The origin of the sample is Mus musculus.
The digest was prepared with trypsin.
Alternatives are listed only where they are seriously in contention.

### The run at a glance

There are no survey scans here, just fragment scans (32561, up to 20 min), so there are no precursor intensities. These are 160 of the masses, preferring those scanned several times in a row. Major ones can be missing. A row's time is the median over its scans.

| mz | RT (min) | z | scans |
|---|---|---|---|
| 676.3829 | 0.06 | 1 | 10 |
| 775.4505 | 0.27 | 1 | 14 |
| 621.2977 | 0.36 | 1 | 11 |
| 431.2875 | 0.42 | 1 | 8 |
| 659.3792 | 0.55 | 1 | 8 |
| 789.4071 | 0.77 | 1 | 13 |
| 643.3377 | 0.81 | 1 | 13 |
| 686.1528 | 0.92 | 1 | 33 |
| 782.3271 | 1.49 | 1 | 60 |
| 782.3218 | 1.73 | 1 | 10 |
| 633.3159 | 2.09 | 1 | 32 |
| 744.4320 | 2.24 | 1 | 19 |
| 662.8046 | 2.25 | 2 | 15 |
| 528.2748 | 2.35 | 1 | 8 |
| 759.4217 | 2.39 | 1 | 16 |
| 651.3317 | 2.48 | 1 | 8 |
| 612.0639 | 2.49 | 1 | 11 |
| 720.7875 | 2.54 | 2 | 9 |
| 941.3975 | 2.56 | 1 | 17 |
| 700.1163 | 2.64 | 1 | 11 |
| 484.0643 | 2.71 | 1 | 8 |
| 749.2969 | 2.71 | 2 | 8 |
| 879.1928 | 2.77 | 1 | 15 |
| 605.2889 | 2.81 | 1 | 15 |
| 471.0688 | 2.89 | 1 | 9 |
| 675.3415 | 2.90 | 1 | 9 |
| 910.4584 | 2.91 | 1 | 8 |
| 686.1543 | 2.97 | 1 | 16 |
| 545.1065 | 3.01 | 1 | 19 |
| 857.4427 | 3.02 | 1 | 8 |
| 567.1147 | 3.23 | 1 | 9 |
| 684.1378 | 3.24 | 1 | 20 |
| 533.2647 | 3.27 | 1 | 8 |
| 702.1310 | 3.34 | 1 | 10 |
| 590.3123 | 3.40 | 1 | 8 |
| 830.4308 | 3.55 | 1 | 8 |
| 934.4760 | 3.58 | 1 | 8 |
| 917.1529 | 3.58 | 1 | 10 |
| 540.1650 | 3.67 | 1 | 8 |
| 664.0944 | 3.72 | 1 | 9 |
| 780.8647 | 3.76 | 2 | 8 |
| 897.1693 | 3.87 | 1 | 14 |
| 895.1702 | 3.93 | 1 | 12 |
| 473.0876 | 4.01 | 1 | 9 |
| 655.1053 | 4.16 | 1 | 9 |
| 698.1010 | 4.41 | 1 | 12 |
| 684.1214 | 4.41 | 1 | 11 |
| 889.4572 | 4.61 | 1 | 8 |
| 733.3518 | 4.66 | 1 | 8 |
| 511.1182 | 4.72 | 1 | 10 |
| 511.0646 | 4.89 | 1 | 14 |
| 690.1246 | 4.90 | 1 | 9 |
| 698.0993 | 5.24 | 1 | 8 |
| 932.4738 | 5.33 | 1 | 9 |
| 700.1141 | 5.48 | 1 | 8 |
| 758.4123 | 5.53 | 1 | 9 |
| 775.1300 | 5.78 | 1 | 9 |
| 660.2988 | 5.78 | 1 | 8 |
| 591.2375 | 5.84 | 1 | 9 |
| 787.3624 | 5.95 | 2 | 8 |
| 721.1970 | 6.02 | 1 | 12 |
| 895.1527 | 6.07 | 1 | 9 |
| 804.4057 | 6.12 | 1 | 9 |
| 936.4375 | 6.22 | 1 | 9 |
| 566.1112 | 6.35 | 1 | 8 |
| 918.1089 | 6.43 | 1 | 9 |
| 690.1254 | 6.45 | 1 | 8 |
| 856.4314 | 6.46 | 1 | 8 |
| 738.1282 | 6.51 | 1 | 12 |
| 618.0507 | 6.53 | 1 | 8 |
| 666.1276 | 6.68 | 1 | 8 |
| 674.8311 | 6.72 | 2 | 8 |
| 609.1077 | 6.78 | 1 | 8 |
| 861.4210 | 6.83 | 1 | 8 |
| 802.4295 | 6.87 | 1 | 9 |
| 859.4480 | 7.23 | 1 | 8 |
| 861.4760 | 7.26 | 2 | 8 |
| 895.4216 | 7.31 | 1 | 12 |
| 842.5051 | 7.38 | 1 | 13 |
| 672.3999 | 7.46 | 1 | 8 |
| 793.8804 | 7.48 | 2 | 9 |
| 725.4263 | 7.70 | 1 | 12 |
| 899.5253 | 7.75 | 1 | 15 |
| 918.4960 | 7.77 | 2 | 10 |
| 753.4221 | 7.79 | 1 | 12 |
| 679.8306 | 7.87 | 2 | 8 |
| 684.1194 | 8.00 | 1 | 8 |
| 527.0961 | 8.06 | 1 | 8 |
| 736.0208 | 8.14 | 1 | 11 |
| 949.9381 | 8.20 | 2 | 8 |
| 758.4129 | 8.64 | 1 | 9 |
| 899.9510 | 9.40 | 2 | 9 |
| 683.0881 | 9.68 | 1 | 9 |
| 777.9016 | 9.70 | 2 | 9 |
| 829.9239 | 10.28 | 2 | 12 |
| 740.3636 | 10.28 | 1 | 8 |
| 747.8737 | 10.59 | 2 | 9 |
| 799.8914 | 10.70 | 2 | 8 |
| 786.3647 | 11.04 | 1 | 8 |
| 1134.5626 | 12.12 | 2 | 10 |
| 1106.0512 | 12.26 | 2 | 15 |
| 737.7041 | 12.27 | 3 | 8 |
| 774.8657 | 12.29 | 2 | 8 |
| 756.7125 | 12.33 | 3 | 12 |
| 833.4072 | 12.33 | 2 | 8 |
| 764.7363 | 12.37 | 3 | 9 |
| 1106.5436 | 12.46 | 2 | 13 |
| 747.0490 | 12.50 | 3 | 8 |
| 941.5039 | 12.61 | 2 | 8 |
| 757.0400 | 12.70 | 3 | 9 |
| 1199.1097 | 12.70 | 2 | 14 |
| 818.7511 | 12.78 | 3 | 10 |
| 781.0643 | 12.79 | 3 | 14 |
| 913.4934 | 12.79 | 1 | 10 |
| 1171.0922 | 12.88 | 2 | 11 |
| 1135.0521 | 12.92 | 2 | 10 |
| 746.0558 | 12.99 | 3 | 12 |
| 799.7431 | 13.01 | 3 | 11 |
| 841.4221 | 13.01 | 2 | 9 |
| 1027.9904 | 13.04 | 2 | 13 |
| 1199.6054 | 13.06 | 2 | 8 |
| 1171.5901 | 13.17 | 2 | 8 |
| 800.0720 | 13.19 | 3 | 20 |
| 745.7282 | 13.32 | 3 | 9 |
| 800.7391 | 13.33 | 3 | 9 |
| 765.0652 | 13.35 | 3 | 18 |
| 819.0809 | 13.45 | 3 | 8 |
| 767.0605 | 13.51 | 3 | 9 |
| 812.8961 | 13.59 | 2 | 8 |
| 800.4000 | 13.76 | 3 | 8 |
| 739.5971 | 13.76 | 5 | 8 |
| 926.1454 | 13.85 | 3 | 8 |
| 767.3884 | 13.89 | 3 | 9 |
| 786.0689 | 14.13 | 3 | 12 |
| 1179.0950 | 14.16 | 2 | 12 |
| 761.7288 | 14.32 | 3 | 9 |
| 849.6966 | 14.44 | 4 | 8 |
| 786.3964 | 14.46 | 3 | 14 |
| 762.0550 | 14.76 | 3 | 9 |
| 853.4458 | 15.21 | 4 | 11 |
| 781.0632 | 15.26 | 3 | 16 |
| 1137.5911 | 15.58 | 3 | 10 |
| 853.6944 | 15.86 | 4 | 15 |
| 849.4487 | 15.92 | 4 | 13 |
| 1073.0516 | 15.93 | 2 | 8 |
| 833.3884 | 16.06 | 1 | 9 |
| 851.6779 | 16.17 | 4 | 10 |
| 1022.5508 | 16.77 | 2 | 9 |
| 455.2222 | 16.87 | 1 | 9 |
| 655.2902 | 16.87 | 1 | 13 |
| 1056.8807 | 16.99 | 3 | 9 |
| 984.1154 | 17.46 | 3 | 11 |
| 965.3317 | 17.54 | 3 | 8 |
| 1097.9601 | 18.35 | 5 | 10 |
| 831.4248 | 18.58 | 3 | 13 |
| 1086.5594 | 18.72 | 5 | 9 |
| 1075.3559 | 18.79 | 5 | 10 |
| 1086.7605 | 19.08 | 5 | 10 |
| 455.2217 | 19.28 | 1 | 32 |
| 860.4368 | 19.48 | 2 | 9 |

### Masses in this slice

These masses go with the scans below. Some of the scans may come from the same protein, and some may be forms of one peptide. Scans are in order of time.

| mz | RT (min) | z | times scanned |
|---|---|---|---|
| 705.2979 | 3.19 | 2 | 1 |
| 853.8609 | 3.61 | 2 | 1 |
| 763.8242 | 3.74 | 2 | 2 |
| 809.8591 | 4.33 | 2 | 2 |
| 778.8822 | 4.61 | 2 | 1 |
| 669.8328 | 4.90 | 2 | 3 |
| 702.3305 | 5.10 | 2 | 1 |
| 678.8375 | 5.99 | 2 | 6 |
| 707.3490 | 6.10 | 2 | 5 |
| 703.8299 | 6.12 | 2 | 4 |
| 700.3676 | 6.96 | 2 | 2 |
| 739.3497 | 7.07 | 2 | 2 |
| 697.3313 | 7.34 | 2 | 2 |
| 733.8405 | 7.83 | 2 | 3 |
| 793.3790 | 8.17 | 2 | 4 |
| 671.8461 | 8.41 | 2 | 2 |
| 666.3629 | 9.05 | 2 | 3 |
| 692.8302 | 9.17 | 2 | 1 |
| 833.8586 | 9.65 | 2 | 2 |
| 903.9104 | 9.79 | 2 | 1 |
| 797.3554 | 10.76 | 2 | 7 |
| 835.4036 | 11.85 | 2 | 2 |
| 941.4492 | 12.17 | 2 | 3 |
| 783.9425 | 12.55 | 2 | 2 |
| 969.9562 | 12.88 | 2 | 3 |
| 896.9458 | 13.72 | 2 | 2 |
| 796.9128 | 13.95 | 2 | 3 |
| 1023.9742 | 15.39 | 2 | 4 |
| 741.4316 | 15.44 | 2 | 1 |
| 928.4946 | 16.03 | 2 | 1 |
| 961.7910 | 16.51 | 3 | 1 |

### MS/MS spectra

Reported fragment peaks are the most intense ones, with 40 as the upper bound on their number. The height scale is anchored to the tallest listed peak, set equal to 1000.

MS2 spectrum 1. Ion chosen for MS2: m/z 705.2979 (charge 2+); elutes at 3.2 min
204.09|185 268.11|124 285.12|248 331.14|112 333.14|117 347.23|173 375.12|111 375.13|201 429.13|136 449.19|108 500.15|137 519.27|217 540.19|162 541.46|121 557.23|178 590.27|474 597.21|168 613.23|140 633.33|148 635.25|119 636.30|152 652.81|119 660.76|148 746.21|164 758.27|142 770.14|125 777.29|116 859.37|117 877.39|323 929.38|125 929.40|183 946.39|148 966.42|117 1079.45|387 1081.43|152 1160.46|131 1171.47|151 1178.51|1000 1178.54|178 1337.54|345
Sequence: AC(+57.02)VDSN(+0.98)ENGDLSK
ID confidence: tentative, 60%
Alternatives: AC(+57.02)VDSNEN(+0.98)GDLSK [tentative, 40%]
Protein: Tripeptidyl-peptidase 2 (Tpp2, Q64514)
Fragment assignments for the first candidate: 331.14 [b3]; 347.23 [y3]; 375.13 [int C(+57.02)VD]; 519.27 [y5]; 633.33 [y6]; 660.76 [y12-H2O++]; 777.29 [b7]; 859.37 [y8-H2O]; 877.39 [y8]; 1079.45 [y10]; 1178.51 [y11]

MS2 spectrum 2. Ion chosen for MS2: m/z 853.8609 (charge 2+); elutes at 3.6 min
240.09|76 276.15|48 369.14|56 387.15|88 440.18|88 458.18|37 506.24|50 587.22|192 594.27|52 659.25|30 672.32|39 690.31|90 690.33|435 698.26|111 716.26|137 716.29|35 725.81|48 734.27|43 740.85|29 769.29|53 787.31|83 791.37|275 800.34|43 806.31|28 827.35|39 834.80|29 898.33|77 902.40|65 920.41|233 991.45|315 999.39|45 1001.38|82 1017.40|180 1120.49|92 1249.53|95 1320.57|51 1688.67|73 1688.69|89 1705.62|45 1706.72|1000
Sequence: EQEAEEAETPSTEEK
ID confidence: confident, 99%
Alternatives: n/a
Protein: m7GpppX diphosphatase (Dcps, Q9DAR7)
Fragment assignments: 240.09 [b2-H2O]; 276.15 [y2]; 369.14 [b3-H2O]; 387.15 [b3]; 440.18 [b4-H2O]; 458.18 [b4]; 506.24 [y4]; 587.22 [b5]; 672.32 [y6-H2O]; 690.33 [y6]; 698.26 [b6-H2O]; 716.26 [b6]; 769.29 [b7-H2O]; 787.31 [b7]; 791.37 [y7]; 898.33 [b8-H2O]; 902.40 [y8-H2O]; 920.41 [y8]; 991.45 [y9]; 999.39 [b9-H2O]; 1017.40 [b9]; 1120.49 [y10]; 1249.53 [y11]; 1320.57 [y12]; 1706.72 [precursor]

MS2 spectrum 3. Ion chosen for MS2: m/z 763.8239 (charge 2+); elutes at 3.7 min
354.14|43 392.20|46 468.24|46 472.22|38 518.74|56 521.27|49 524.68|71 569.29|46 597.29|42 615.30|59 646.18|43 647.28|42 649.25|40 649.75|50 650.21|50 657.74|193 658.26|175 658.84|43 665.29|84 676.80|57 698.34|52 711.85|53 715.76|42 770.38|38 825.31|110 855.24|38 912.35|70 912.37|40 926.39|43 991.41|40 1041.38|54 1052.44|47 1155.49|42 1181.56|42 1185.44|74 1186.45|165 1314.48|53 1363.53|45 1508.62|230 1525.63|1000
Sequence: IVEGSESC(+57.02)DC(+57.02)GSVK
ID confidence: fairly confident, 90%
Alternatives: n/a
Protein: Predicted gene 4787 (Gm4787, B2RUD9)
Fragment assignments: 468.24 [b5-H2O]; 597.29 [b6-H2O]; 615.30 [b6]; 647.28 [y6-H2O]; 649.25 [y12-NH3++]; 649.75 [y12-NH3++ M+1]; 657.74 [y12++]; 665.29 [y6]; 825.31 [y7]; 912.35 [y8]; 1041.38 [y9]; 1185.44 [y11]; 1314.48 [y12]

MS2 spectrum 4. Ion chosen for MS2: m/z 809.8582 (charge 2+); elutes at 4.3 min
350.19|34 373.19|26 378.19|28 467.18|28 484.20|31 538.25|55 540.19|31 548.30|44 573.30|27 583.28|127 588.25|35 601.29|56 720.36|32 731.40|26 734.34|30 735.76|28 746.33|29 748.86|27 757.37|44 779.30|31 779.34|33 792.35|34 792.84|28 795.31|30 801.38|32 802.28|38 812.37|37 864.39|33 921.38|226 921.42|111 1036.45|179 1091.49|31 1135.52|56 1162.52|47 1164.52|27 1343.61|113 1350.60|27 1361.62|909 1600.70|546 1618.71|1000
Sequence: QEPEVN(+0.98)GGSGDAVSSGK
ID confidence: fairly confident, 90%
Alternatives: n/a
Protein: Nuclear autoantigenic sperm protein (Nasp, Q99MD9)
Fragment assignments: 378.19 [y4]; 467.18 [b4-NH3]; 484.20 [b4]; 548.30 [y6]; 583.28 [b5]; 720.36 [y8]; 795.31 [b8-NH3]; 921.42 [y11]; 1036.45 [y12]; 1135.52 [y13]; 1343.61 [y15-H2O]; 1361.62 [y15]; 1618.71 [precursor]

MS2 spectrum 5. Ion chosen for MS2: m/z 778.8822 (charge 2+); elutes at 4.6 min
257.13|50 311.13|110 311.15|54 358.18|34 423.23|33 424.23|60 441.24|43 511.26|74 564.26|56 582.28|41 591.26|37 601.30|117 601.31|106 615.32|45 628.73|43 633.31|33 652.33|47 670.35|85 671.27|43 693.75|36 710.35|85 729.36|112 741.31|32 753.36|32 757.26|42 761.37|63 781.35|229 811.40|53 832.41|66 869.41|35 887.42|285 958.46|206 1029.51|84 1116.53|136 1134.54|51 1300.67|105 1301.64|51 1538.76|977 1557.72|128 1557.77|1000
Sequence: QQALSAAGTQGPANSR
ID confidence: fairly confident, 90%
Alternatives: n/a
Protein: Spermatogenesis-associated protein 21 (Spata21, Q8BHW6)
Fragment assignments: 257.13 [b2]; 311.13 [b3-NH3]; 358.18 [y3-H2O]; 423.23 [b4-H2O]; 441.24 [b4]; 511.26 [b5-NH3]; 582.28 [b6-NH3]; 601.31 [y6]; 615.32 [y13++]; 670.35 [b7]; 710.35 [b8-NH3]; 729.36 [y7]; 811.40 [b9-NH3]; 869.41 [y9-H2O]; 887.42 [y9]; 958.46 [y10]; 1029.51 [y11]; 1116.53 [y12]; 1300.67 [y14]

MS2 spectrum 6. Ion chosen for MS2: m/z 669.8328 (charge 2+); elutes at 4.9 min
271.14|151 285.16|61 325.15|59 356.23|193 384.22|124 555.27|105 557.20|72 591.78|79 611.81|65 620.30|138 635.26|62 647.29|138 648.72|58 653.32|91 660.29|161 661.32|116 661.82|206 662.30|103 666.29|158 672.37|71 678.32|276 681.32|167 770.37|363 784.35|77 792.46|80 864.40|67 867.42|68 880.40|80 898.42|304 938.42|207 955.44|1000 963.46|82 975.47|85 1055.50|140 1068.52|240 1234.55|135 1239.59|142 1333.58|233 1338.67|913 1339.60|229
Sequence: VGNIGQTNYASSK
ID confidence: confident, 99%
Alternatives: n/a
Protein: (3R)-3-hydroxyacyl-CoA dehydrogenase (Hsd17b8, P50171)
Fragment assignments: 271.14 [b3]; 356.23 [a4]; 384.22 [b4]; 555.27 [y5]; 591.78 [y11++]; 620.30 [y12++]; 653.32 [b7-NH3]; 661.32 [precursor-NH3++]; 770.37 [y7]; 880.40 [y8-H2O]; 898.42 [y8]; 938.42 [y9-NH3]; 955.44 [y9]; 1068.52 [y10]; 1239.59 [y12]

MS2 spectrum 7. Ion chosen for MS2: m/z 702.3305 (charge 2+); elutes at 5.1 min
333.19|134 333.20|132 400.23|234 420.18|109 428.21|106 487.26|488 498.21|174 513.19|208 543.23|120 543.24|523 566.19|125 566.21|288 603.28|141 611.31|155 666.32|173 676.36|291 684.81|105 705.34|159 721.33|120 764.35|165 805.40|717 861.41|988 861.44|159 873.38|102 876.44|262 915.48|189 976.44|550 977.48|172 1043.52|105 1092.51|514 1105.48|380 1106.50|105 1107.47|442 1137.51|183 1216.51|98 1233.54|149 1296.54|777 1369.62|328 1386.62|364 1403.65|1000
Sequence: (+57.02)-LQEDPNYSPQR
ID confidence: fairly confident, 90%
Alternatives: n/a
Protein: Large proline-rich protein BAG6 (Bag6, Q9Z1R2)
Fragment assignments: 400.23 [y3]; 428.21 [b3]; 487.26 [y4]; 543.23 [b4]; 764.35 [y6]; 861.41 [y7]; 976.44 [y8]; 1105.48 [y9]; 1216.51 [y10-NH3]; 1233.54 [y10]; 1403.65 [precursor]

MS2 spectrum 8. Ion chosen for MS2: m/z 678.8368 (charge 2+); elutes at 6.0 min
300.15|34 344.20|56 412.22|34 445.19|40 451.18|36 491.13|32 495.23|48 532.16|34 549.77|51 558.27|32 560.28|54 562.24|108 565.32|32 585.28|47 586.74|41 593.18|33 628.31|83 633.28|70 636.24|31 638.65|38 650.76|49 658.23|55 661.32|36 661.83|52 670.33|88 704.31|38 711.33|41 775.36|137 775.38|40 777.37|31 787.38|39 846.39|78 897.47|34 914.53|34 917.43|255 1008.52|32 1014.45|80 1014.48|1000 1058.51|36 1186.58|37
Sequence: AVATPAAAAAEEER
ID confidence: confident, 99%
Alternatives: n/a
Protein: Large neutral amino acids transporter small subunit 1 (Slc7a5, Q9Z127)
Fragment assignments: 558.27 [y11++]; 562.24 [y4]; 585.28 [y12-NH3++]; 633.28 [y5]; 670.33 [precursor-NH3++]; 704.31 [y6]; 775.36 [y7]; 846.39 [y8]; 917.43 [y9]; 1014.48 [y10]; 1186.58 [y12]

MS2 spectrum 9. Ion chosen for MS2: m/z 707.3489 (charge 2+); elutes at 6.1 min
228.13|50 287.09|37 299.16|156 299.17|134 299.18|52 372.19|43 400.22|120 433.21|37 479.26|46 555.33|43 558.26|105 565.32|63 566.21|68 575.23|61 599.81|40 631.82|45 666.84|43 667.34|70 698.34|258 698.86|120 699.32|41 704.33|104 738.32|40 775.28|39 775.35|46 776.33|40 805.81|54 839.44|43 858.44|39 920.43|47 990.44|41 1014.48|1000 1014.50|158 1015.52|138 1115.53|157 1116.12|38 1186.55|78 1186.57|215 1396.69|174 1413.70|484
Sequence: (+57.02)-AVATPAAAAAEEER
ID confidence: tentative, 40%
Alternatives: none of these [tentative, 60%]
Protein: Large neutral amino acids transporter small subunit 1 (Slc7a5, Q9Z127), if the peptide is right
Fragment assignments: 228.13 [b2]; 299.17 [b3]; 400.22 [b4]; 433.21 [y3]; 479.26 [b5-H2O]; 558.26 [y11++]; 698.34 [precursor-H2O++]; 704.33 [y6]; 775.35 [y7]; 1014.48 [y10]; 1115.53 [y11]; 1186.57 [y12]

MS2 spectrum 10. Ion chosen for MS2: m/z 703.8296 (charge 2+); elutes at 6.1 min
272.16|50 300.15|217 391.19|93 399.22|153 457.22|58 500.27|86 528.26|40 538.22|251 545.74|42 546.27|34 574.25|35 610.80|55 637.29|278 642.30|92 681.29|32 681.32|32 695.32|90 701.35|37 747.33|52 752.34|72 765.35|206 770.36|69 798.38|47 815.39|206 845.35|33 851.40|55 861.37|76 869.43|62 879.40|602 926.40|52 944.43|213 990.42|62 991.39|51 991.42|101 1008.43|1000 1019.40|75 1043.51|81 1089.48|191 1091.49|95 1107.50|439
Sequence: ADIVENQVM(+15.99)DTR
ID confidence: confident, 99%
Alternatives: n/a
Protein: Glutathione S-transferase Mu 1 (Gstm1, P10649)
Fragment assignments: 272.16 [a3]; 300.15 [b3]; 391.19 [y3]; 399.22 [b4]; 500.27 [a5]; 528.26 [b5]; 538.22 [y4]; 545.74 [y9-NH3++]; 610.80 [y10++]; 637.29 [y5]; 642.30 [b6]; 695.32 [precursor-NH3++]; 701.35 [y6-CH4SO]; 747.33 [y6-H2O]; 752.34 [b7-H2O]; 765.35 [y6]; 770.36 [b7]; 815.39 [y7-CH4SO]; 861.37 [y7-H2O]; 869.43 [b8]; 879.40 [y7]; 944.43 [y8-CH4SO]; 990.42 [y8-H2O]; 991.42 [y8-NH3]; 1008.43 [y8]; 1043.51 [y9-CH4SO]; 1089.48 [y9-H2O]; 1107.50 [y9]

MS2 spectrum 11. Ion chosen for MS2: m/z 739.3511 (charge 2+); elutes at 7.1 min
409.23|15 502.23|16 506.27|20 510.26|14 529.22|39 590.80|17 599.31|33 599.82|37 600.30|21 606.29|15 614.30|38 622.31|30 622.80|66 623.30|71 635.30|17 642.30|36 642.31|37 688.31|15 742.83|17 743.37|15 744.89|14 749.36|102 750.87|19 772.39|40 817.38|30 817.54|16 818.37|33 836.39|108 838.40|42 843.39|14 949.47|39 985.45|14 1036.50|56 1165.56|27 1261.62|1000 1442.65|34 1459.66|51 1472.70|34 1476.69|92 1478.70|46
Sequence: SEPQSLSNEALM(+15.99)R
ID confidence: confident, 99%
Alternatives: n/a
Protein: Diablo IAP-binding mitochondrial protein (Diablo, Q9JIQ3)
Fragment assignments: 506.27 [y4]; 529.22 [b5]; 622.31 [y11-H2O++]; 622.80 [y11-NH3++]; 642.31 [b6]; 749.36 [y6]; 772.39 [y7-CH4SO]; 818.37 [y7-H2O]; 836.39 [y7]; 843.39 [b8]; 949.47 [y8]; 1036.50 [y9]; 1261.62 [y11]

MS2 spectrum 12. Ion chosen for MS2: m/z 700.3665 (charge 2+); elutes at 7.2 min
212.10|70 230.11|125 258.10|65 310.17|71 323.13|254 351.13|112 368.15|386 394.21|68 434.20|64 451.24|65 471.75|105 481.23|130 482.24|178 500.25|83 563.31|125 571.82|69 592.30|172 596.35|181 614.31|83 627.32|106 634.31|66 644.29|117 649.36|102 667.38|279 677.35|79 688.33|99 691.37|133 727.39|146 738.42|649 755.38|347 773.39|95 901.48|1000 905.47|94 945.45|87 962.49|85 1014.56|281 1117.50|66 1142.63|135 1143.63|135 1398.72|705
Sequence: (+57.02)-EAQLYAAQAHLK
ID confidence: tentative, 45%
Alternatives: E(+57.02)AQLYAAQAHLK [doubtful, 15%]; none of these [tentative, 40%]
Protein: Nuclear autoantigenic sperm protein (Nasp, Q99MD9), if the peptide is right
Fragment assignments for the first candidate: 230.11 [a2]; 258.10 [b2]; 368.15 [b3-H2O]; 434.20 [int YAAQ]; 451.24 [y8++]; 563.31 [y10-NH3++]; 571.82 [y10++]; 596.35 [y5]; 627.32 [b11++]; 644.29 [b5-H2O]; 667.38 [y6]; 691.37 [precursor-H2O++]; 738.42 [y7]; 901.48 [y8]; 1014.56 [y9]; 1142.63 [y10]; 1143.63 [y10 M+1]

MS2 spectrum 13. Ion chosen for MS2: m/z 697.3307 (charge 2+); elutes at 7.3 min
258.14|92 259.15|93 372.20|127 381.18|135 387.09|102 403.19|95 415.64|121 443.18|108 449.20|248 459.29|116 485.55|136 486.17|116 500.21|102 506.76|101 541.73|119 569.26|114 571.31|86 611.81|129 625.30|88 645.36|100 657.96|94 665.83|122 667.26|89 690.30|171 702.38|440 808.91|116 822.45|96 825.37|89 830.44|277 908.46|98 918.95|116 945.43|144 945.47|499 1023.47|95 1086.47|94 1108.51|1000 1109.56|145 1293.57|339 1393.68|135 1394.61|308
Sequence: (+57.02)-DIYDQGGEQAIK
ID confidence: leaning, 70%
Alternatives: none of these [doubtful, 30%]
Protein: DnaJ homolog subfamily A member 4 (Dnaja4, Q9JMC3), if the peptide is right
Fragment assignments: 449.20 [b3]; 459.29 [y4]; 571.31 [y5-NH3]; 645.36 [y6]; 702.38 [y7]; 830.44 [y8]; 945.47 [y9]; 1108.51 [y10]

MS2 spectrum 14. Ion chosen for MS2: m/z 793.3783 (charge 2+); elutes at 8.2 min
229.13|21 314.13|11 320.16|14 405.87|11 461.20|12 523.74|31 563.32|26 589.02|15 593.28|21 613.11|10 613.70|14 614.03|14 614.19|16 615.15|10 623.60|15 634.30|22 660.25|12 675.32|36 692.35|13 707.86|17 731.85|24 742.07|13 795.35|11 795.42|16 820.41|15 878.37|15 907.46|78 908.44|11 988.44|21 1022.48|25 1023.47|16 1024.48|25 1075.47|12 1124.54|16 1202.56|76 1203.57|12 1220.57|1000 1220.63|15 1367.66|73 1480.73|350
Sequence: no reliable match

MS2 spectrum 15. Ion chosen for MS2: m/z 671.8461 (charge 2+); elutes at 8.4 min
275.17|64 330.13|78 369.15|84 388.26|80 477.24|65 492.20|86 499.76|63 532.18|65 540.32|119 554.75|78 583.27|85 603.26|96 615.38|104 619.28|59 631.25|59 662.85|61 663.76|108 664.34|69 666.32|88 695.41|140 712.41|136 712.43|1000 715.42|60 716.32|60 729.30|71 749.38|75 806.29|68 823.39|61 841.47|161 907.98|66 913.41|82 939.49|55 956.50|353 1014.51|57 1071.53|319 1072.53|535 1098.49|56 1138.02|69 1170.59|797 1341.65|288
Sequence: TAVDDEPLNLQK
ID confidence: confident, 99%
Alternatives: n/a
Protein: Gametocyte specific factor 2 (Gtsf2, Q80Y74)
Fragment assignments: 275.17 [y2]; 330.13 [int VDD]; 388.26 [y3]; 615.38 [y5]; 631.25 [b6]; 662.85 [precursor-H2O++]; 695.41 [y6-NH3]; 712.43 [y6]; 823.39 [b8-H2O]; 841.47 [y7]; 939.49 [y8-NH3]; 956.50 [y8]; 1071.53 [y9]; 1170.59 [y10]

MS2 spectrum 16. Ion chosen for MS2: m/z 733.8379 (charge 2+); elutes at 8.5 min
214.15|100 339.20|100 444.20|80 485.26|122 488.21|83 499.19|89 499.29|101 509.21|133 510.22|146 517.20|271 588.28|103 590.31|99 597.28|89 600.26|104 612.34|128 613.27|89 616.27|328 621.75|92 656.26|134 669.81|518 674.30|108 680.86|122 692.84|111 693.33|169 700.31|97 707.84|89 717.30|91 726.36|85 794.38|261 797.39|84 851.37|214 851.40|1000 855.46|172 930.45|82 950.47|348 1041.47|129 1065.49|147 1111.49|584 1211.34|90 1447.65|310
Sequence: (+57.02)-ALC(+57.02)DVGTAISC(+57.02)SR
ID confidence: leaning, 80%
Alternatives: none of these [doubtful, 20%]
Protein: Vitamin K epoxide reductase complex subunit 1 (Vkorc1, Q9CRC0), if the peptide is right
Fragment assignments: 214.15 [a2]; 499.19 [b4-H2O]; 509.21 [y4]; 517.20 [b4]; 588.28 [a5]; 613.27 [y11++]; 616.27 [b5]; 669.81 [y12++]; 693.33 [y6]; 794.38 [y7]; 851.40 [y8]; 950.47 [y9]; 1065.49 [y10]

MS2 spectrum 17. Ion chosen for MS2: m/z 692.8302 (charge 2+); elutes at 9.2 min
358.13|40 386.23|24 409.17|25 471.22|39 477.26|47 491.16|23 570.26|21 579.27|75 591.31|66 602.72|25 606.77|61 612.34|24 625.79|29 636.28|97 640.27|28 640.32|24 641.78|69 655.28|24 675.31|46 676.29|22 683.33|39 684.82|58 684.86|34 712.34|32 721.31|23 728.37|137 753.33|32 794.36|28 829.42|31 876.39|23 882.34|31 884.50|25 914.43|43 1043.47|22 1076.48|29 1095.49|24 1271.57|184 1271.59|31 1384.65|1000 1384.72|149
Sequence: INNEWHNSVSGK
ID confidence: confident, 99%
Alternatives: n/a
Protein: Aldehyde dehydrogenase 1A1 (Aldh1a1, P24549)
Fragment assignments: 358.13 [int NNE]; 471.22 [b4]; 477.26 [y5]; 570.26 [y10-H2O++]; 579.27 [y10++]; 591.31 [y6]; 636.28 [y11++]; 640.27 [b5-NH3]; 728.37 [y7]; 794.36 [b6]; 914.43 [y8]; 1043.47 [y9]; 1076.48 [b9-H2O]; 1271.59 [y11]; 1384.65 [precursor]

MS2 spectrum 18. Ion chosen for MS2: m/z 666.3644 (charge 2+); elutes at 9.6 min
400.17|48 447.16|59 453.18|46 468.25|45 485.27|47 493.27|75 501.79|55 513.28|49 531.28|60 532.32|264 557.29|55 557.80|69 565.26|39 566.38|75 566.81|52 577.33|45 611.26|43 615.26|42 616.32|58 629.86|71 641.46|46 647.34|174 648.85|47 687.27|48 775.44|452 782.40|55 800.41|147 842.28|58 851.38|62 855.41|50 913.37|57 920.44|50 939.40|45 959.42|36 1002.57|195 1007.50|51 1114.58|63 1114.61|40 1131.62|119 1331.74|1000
Sequence: TVENIKDPLFR
ID confidence: confident, 99%
Alternatives: n/a
Protein: Cytoplasmic dynein 1 heavy chain 1 (Dync1h1, Q9JHU4)
Fragment assignments: 493.27 [y8-NH3++]; 501.79 [y8++]; 532.32 [y4]; 557.29 [b5]; 557.80 [y9-NH3++]; 647.34 [y5]; 775.44 [y6]; 782.40 [b7-H2O]; 800.41 [b7]; 1002.57 [y8]; 1114.58 [y9-NH3]; 1131.62 [y9]; 1331.74 [precursor]

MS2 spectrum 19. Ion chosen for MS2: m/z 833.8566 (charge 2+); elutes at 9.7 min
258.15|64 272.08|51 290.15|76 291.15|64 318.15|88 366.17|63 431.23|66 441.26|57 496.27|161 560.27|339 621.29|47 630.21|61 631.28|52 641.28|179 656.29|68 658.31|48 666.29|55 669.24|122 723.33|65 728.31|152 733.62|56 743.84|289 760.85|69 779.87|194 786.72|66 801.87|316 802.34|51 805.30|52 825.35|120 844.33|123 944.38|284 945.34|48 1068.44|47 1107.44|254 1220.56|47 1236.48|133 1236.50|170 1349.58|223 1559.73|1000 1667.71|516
Sequence: (+57.02)-M(+15.99)LLEYTDSSYDEK
ID confidence: leaning, 75%
Alternatives: none of these [doubtful, 25%]
Protein: Glutathione S-transferase Mu 1 (Gstm1, P10649), if the peptide is right
Fragment assignments: 258.15 [y2-H2O]; 290.15 [a2]; 318.15 [b2]; 431.23 [b3]; 496.27 [b4-CH4SO]; 560.27 [b4]; 641.28 [y5]; 666.29 [y11-H2O++]; 723.33 [b5]; 728.31 [y6]; 825.35 [precursor-NH3++]; 944.38 [y8]; 1107.44 [y9]; 1236.50 [y10]; 1349.58 [y11]

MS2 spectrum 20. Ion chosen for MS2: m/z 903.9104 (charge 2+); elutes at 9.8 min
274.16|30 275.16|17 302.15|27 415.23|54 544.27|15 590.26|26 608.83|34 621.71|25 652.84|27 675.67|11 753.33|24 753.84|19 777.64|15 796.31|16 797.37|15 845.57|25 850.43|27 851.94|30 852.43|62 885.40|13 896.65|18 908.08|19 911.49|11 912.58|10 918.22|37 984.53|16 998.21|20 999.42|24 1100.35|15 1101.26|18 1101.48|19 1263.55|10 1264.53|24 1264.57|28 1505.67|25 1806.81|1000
Sequence: (+57.02)-MLLEYTDSSYDEKR
ID confidence: doubtful, 35%
Alternatives: none of these [leaning, 65%]
Protein: Glutathione S-transferase Mu 1 (Gstm1, P10649), if the peptide is right
Fragment assignments: 274.16 [a2]; 302.15 [b2]; 415.23 [b3]; 544.27 [b4]; 753.33 [y12++]; 797.37 [y6]; 999.42 [y8]; 1263.55 [y10]; 1505.67 [y12]; 1806.81 [precursor]

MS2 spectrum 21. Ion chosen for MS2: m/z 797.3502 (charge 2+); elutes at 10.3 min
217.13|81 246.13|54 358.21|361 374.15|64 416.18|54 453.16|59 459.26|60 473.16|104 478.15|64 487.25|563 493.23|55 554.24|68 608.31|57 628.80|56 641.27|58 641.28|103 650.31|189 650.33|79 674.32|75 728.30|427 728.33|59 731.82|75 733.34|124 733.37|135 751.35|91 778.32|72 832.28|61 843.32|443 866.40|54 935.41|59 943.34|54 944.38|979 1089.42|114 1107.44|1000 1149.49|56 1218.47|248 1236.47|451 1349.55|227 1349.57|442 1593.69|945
Sequence: MLLEYTDSSYDEK
ID confidence: confident, 99%
Alternatives: n/a
Protein: Glutathione S-transferase Mu 1 (Gstm1, P10649)
Fragment assignments: 217.13 [a2]; 358.21 [b3]; 374.15 [y3-NH3]; 453.16 [int DSSY]; 487.25 [b4]; 554.24 [y4]; 641.28 [y5]; 650.33 [b5]; 728.30 [y6]; 731.82 [y12++]; 733.37 [b6-H2O]; 751.35 [b6]; 843.32 [y7]; 866.40 [b7]; 935.41 [b8-H2O]; 944.38 [y8]; 1089.42 [y9-H2O]; 1107.44 [y9]; 1218.47 [y10-H2O]; 1236.47 [y10]; 1349.57 [y11]; 1593.69 [precursor]

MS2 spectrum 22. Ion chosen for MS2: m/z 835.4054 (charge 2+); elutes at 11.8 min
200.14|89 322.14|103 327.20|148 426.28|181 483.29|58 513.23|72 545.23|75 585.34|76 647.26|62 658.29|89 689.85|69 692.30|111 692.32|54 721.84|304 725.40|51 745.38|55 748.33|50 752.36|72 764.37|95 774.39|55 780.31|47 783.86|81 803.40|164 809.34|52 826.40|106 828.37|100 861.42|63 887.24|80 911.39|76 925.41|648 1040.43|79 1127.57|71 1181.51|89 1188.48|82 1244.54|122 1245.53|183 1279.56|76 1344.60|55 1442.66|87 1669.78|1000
Sequence: (+57.02)-AVVVGFDPHFSYM(+15.99)K
ID confidence: leaning, 70%
Alternatives: none of these [doubtful, 30%]
Protein: Glycerol-3-phosphate phosphatase (Pgp, Q8CHP8), if the peptide is right
Fragment assignments: 200.14 [a2]; 327.20 [b3]; 426.28 [b4]; 483.29 [b5]; 721.84 [y12++]; 745.38 [b7]; 764.37 [y6-CH4SO]; 826.40 [precursor-H2O++]; 828.37 [y6]; 925.41 [y7]; 1040.43 [y8]; 1244.54 [y10]; 1442.66 [y12]

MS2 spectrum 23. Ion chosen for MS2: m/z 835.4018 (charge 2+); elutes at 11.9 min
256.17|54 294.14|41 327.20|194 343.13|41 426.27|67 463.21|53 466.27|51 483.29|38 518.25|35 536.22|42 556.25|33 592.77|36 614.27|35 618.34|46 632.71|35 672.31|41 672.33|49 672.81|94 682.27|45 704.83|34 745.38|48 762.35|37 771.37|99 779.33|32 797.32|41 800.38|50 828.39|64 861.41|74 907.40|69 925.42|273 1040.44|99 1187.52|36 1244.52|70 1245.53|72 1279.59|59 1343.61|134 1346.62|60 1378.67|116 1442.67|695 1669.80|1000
Sequence: (+57.02)-AVVVGFDPHFSYM(+15.99)K
ID confidence: fairly confident, 85%
Alternatives: none of these [doubtful, 15%]
Protein: Glycerol-3-phosphate phosphatase (Pgp, Q8CHP8)
Fragment assignments: 256.17 [int VVG]; 294.14 [y2]; 327.20 [b3]; 426.27 [b4]; 463.21 [y7++]; 483.29 [b5]; 614.27 [y10-NH3++]; 672.31 [y11++]; 745.38 [b7]; 762.35 [b13++]; 771.37 [y13++]; 828.39 [y6]; 907.40 [y7-H2O]; 925.42 [y7]; 1040.44 [y8]; 1187.52 [y9]; 1244.52 [y10]; 1343.61 [y11]; 1378.67 [y12-CH4SO]; 1442.67 [y12]; 1669.80 [precursor]

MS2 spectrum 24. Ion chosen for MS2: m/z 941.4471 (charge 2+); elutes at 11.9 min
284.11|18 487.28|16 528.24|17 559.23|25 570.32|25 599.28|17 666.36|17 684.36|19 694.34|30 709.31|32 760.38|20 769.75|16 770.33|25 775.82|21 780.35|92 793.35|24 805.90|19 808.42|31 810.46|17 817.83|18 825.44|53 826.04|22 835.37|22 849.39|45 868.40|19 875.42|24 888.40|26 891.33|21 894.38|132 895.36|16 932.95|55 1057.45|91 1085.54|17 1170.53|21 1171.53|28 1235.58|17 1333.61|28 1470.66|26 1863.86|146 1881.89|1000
Sequence: LALDGQNIYNAC(+57.02)C(+57.02)TLR
ID confidence: fairly confident, 90%
Alternatives: n/a
Protein: Polypyrimidine tract-binding protein 2 (Ptbp2, Q91Z31)
Fragment assignments: 694.34 [b7-H2O]; 709.31 [y5]; 780.35 [y6]; 808.42 [b8-NH3]; 825.44 [b8]; 849.39 [y14++]; 894.38 [y7]; 1057.45 [y8]; 1170.53 [y9]; 1171.53 [y9 M+1]; 1333.61 [b12]; 1881.89 [precursor]

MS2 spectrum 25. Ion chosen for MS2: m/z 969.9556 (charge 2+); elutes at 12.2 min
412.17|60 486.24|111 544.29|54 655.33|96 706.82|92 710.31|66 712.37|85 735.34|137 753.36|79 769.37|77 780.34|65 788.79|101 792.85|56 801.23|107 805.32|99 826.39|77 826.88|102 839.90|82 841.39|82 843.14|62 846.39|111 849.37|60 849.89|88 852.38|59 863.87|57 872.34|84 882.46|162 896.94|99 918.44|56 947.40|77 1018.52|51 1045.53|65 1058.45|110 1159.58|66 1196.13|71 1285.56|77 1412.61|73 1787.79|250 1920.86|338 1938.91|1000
Sequence: (+57.02)-LALDGQNIYNAC(+57.02)C(+57.02)TLR
ID confidence: leaning, 65%
Alternatives: none of these [doubtful, 35%]
Protein: Polypyrimidine tract-binding protein 2 (Ptbp2, Q91Z31), if the peptide is right
Fragment assignments: 655.33 [b6]; 706.82 [y11++]; 735.34 [y12++]; 769.37 [b7]; 780.34 [y6]; 792.85 [y13++]; 882.46 [b8]; 1045.53 [b9]; 1159.58 [b10]; 1938.91 [precursor]

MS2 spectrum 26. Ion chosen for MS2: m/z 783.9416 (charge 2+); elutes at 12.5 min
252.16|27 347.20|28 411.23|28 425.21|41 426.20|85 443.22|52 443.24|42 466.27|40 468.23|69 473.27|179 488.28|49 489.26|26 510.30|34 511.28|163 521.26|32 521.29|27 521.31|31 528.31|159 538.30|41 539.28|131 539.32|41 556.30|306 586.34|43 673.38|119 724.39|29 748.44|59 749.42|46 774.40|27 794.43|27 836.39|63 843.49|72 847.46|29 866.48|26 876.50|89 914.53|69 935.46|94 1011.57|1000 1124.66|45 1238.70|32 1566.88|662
Sequence: LGASNLPAGISLPASAK
ID confidence: fairly confident, 90%
Alternatives: n/a
Protein: Amino acid transporter heavy chain SLC3A2 (Slc3a2, P10852)
Fragment assignments: 425.21 [b5-H2O]; 426.20 [b5-NH3]; 443.22 [b5]; 473.27 [y5]; 528.31 [a6]; 538.30 [b6-H2O]; 539.28 [b6-NH3]; 539.32 [int PAGISL]; 556.30 [b6]; 673.38 [y7]; 724.39 [b8]; 843.49 [y9]; 914.53 [y10]; 1011.57 [y11]; 1124.66 [y12]; 1238.70 [y13]; 1566.88 [precursor]

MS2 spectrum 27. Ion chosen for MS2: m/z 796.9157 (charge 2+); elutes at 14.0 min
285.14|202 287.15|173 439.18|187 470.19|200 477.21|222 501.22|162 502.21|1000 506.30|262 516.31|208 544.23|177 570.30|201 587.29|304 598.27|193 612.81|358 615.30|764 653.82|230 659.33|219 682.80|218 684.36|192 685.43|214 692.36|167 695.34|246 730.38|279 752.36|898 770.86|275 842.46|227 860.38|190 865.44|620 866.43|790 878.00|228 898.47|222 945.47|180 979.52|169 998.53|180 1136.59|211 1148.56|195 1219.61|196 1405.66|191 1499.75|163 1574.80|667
Sequence: (+57.02)-LDTDILLGSTC(+57.02)SLK
ID confidence: doubtful, 35%
Alternatives: none of these [leaning, 65%]
Protein: Glycerol-3-phosphate phosphatase (Pgp, Q8CHP8), if the peptide is right
Fragment assignments: 502.21 [b4]; 615.30 [b5]; 695.34 [y6]; 752.36 [y7]; 865.44 [y8]; 898.47 [b8]; 1405.66 [y13-NH3]

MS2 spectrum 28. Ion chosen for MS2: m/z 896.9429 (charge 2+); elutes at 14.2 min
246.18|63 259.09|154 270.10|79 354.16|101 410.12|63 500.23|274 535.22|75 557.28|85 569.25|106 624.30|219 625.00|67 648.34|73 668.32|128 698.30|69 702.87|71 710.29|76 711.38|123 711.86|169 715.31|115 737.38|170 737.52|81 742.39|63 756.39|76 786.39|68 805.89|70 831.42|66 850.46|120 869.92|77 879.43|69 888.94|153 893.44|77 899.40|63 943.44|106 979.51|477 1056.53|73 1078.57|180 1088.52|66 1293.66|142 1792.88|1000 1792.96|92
Sequence: EELQSQVELLNSFEK
ID confidence: confident, 99%
Alternatives: n/a
Protein: Tripeptidyl-peptidase 2 (Tpp2, Q64514)
Fragment assignments: 259.09 [b2]; 354.16 [b3-H2O]; 500.23 [b4]; 569.25 [b5-H2O]; 624.30 [y5]; 698.30 [b6-NH3]; 711.38 [y12++]; 715.31 [b6]; 737.38 [y6]; 850.46 [y7]; 943.44 [b8]; 979.51 [y8]; 1056.53 [b9]; 1078.57 [y9]; 1293.66 [y11]; 1792.88 [precursor]

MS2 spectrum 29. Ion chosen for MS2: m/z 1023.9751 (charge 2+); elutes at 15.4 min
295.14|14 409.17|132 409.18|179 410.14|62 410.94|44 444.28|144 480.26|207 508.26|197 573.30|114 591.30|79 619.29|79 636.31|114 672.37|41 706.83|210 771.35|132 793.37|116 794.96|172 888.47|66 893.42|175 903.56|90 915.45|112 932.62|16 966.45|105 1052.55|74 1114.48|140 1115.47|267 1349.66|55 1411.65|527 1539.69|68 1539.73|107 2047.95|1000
Sequence: (+57.02)-GFFVQPTVFSNVTDEM(+15.99)R
ID confidence: tentative, 40%
Alternatives: none of these [tentative, 60%]
Protein: Aldehyde dehydrogenase 1A1 (Aldh1a1, P24549) (or a close relative), if the peptide is right
Fragment assignments: 409.18 [b3]; 480.26 [a4]; 508.26 [b4]; 619.29 [b5-NH3]; 636.31 [b5]; 893.42 [y15++]; 1114.48 [y9]; 1411.65 [y12]; 1539.73 [y13]

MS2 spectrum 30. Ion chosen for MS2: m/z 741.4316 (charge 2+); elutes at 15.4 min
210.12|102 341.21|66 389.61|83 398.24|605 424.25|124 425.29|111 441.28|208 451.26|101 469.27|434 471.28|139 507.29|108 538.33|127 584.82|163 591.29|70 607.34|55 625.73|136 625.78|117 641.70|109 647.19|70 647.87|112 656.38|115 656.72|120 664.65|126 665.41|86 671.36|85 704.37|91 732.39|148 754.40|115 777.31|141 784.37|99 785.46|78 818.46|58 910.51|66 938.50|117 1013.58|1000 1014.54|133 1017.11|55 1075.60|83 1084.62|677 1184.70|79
Sequence: GLQVAPVLLSDELK
ID confidence: fairly confident, 90%
Alternatives: n/a
Protein: Diphosphomevalonate decarboxylase (Mvd, Q99JF5)
Fragment assignments: 341.21 [int LQV]; 398.24 [b4]; 441.28 [a5]; 451.26 [b5-H2O]; 469.27 [b5]; 507.29 [y9++]; 591.29 [y5]; 647.87 [y12-NH3++]; 656.38 [y12++]; 665.41 [b7]; 704.37 [y6]; 1013.58 [y9]; 1075.60 [b11-H2O]; 1084.62 [y10]

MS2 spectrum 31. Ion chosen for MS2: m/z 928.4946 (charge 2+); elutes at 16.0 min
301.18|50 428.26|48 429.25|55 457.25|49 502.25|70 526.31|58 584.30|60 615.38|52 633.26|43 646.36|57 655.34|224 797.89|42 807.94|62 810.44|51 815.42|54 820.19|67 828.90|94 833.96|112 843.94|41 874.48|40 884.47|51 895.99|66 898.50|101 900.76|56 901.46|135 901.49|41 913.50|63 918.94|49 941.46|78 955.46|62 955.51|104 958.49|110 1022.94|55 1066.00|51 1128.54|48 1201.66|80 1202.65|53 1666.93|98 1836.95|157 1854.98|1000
Sequence: (+57.02)-IGDLQAFVGPDAGGIAGLK
ID confidence: doubtful, 35%
Alternatives: none of these [leaning, 65%]
Protein: a variant or close relative of Amino acid transporter heavy chain SLC3A2 (Slc3a2, P10852), if the peptide is right
Fragment assignments: 584.30 [b5]; 615.38 [y7]; 655.34 [b6]; 898.50 [y10]; 901.49 [b8]; 941.46 [b9-NH3]; 955.51 [y11]; 958.49 [b9]; 1201.66 [y13]

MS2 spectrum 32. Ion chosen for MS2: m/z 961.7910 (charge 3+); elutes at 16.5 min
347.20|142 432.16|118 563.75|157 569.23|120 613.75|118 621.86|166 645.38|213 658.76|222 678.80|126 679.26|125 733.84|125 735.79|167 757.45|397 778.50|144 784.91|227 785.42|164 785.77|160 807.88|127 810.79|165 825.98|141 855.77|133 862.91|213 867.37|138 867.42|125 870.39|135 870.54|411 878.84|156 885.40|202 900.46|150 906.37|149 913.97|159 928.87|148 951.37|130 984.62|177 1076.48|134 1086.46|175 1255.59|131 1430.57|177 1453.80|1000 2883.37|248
Sequence: DC(+57.02)VGPEVEQAC(+57.02)ANPDNGSIILLENLR
ID confidence: tentative, 60%
Alternatives: none of these [tentative, 40%]
Protein: Phosphoglycerate kinase 2 (Pgk2, P09041), if the peptide is right
Fragment assignments: 432.16 [b4]; 870.54 [y7]; 1430.57 [b13]; 1453.80 [y13]; 2883.37 [precursor]

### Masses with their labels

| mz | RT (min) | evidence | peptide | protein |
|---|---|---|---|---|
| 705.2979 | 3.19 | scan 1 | AC(+57.02)VDSN(+0.98)ENGDLSK (site uncertain) | Tpp2 |
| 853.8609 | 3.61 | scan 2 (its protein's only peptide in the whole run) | EQEAEEAETPSTEEK | Dcps (rests on one peptide) |
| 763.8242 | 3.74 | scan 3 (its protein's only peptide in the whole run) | IVEGSESC(+57.02)DC(+57.02)GSVK | Predicted gene 4787 (B2RUD9) (rests on one peptide) |
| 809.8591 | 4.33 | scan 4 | QEPEVN(+0.98)GGSGDAVSSGK | Nasp |
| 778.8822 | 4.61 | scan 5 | QQALSAAGTQGPANSR | Spata21 |
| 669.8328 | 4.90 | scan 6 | VGNIGQTNYASSK | Hsd17b8 |
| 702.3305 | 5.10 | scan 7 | (+57.02)-LQEDPNYSPQR | Bag6 |
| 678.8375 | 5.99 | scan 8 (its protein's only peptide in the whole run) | AVATPAAAAAEEER | Slc7a5 (rests on one peptide) |
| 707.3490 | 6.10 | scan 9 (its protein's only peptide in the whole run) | (+57.02)-AVATPAAAAAEEER (only a guess) | Slc7a5, if the peptide is right (rests on one peptide) |
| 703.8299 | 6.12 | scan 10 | ADIVENQVM(+15.99)DTR | Gstm1 |
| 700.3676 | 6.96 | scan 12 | (+57.02)-EAQLYAAQAHLK (only a guess) | Nasp, if the peptide is right |
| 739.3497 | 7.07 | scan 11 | SEPQSLSNEALM(+15.99)R | Diablo |
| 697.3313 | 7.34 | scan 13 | (+57.02)-DIYDQGGEQAIK (uncertain) | Dnaja4, if the peptide is right |
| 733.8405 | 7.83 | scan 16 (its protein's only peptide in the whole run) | (+57.02)-ALC(+57.02)DVGTAISC(+57.02)SR (uncertain) | Vkorc1, if the peptide is right (rests on one peptide) |
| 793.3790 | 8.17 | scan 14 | unknown | - |
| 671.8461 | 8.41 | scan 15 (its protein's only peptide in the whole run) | TAVDDEPLNLQK | Gtsf2 (rests on one peptide) |
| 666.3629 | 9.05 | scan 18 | TVENIKDPLFR | Dync1h1 |
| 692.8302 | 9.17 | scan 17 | INNEWHNSVSGK | Aldh1a1 |
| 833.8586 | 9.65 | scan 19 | (+57.02)-M(+15.99)LLEYTDSSYDEK (uncertain) | Gstm1, if the peptide is right |
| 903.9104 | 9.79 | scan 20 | (+57.02)-MLLEYTDSSYDEKR (only a guess) | Gstm1, if the peptide is right |
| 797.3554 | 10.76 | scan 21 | MLLEYTDSSYDEK | Gstm1 |
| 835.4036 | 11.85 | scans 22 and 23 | (+57.02)-AVVVGFDPHFSYM(+15.99)K | Pgp |
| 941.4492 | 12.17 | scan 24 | LALDGQNIYNAC(+57.02)C(+57.02)TLR | Ptbp2 |
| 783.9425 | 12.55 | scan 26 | LGASNLPAGISLPASAK | Slc3a2 |
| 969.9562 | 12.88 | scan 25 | (+57.02)-LALDGQNIYNAC(+57.02)C(+57.02)TLR (uncertain) | Ptbp2, if the peptide is right |
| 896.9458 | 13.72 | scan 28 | EELQSQVELLNSFEK | Tpp2 |
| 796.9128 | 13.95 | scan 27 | (+57.02)-LDTDILLGSTC(+57.02)SLK (only a guess) | Pgp, if the peptide is right |
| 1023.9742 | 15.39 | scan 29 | (+57.02)-GFFVQPTVFSNVTDEM(+15.99)R (only a guess) | Aldh1a1 (or a close relative), if the peptide is right |
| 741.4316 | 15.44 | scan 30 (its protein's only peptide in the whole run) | GLQVAPVLLSDELK | Mvd (rests on one peptide) |
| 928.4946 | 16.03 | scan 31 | (+57.02)-IGDLQAFVGPDAGGIAGLK (only a guess) | a variant or close relative of Slc3a2, if the peptide is right |
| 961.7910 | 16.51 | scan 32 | DC(+57.02)VGPEVEQAC(+57.02)ANPDNGSIILLENLR (uncertain) | Pgk2, if the peptide is right |

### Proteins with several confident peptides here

- Scans 1 and 28: 2 peptides of Tripeptidyl-peptidase 2 (Tpp2, Q64514). These scans cover residues 172-186 and 208-220 of its 1262 residues.
- Scans 10 and 21: 2 peptides of Glutathione S-transferase Mu 1 (Gstm1, P10649). These scans cover residues 19-31 and 97-108 of its 218 residues. Scans 19 and 20 may belong here too.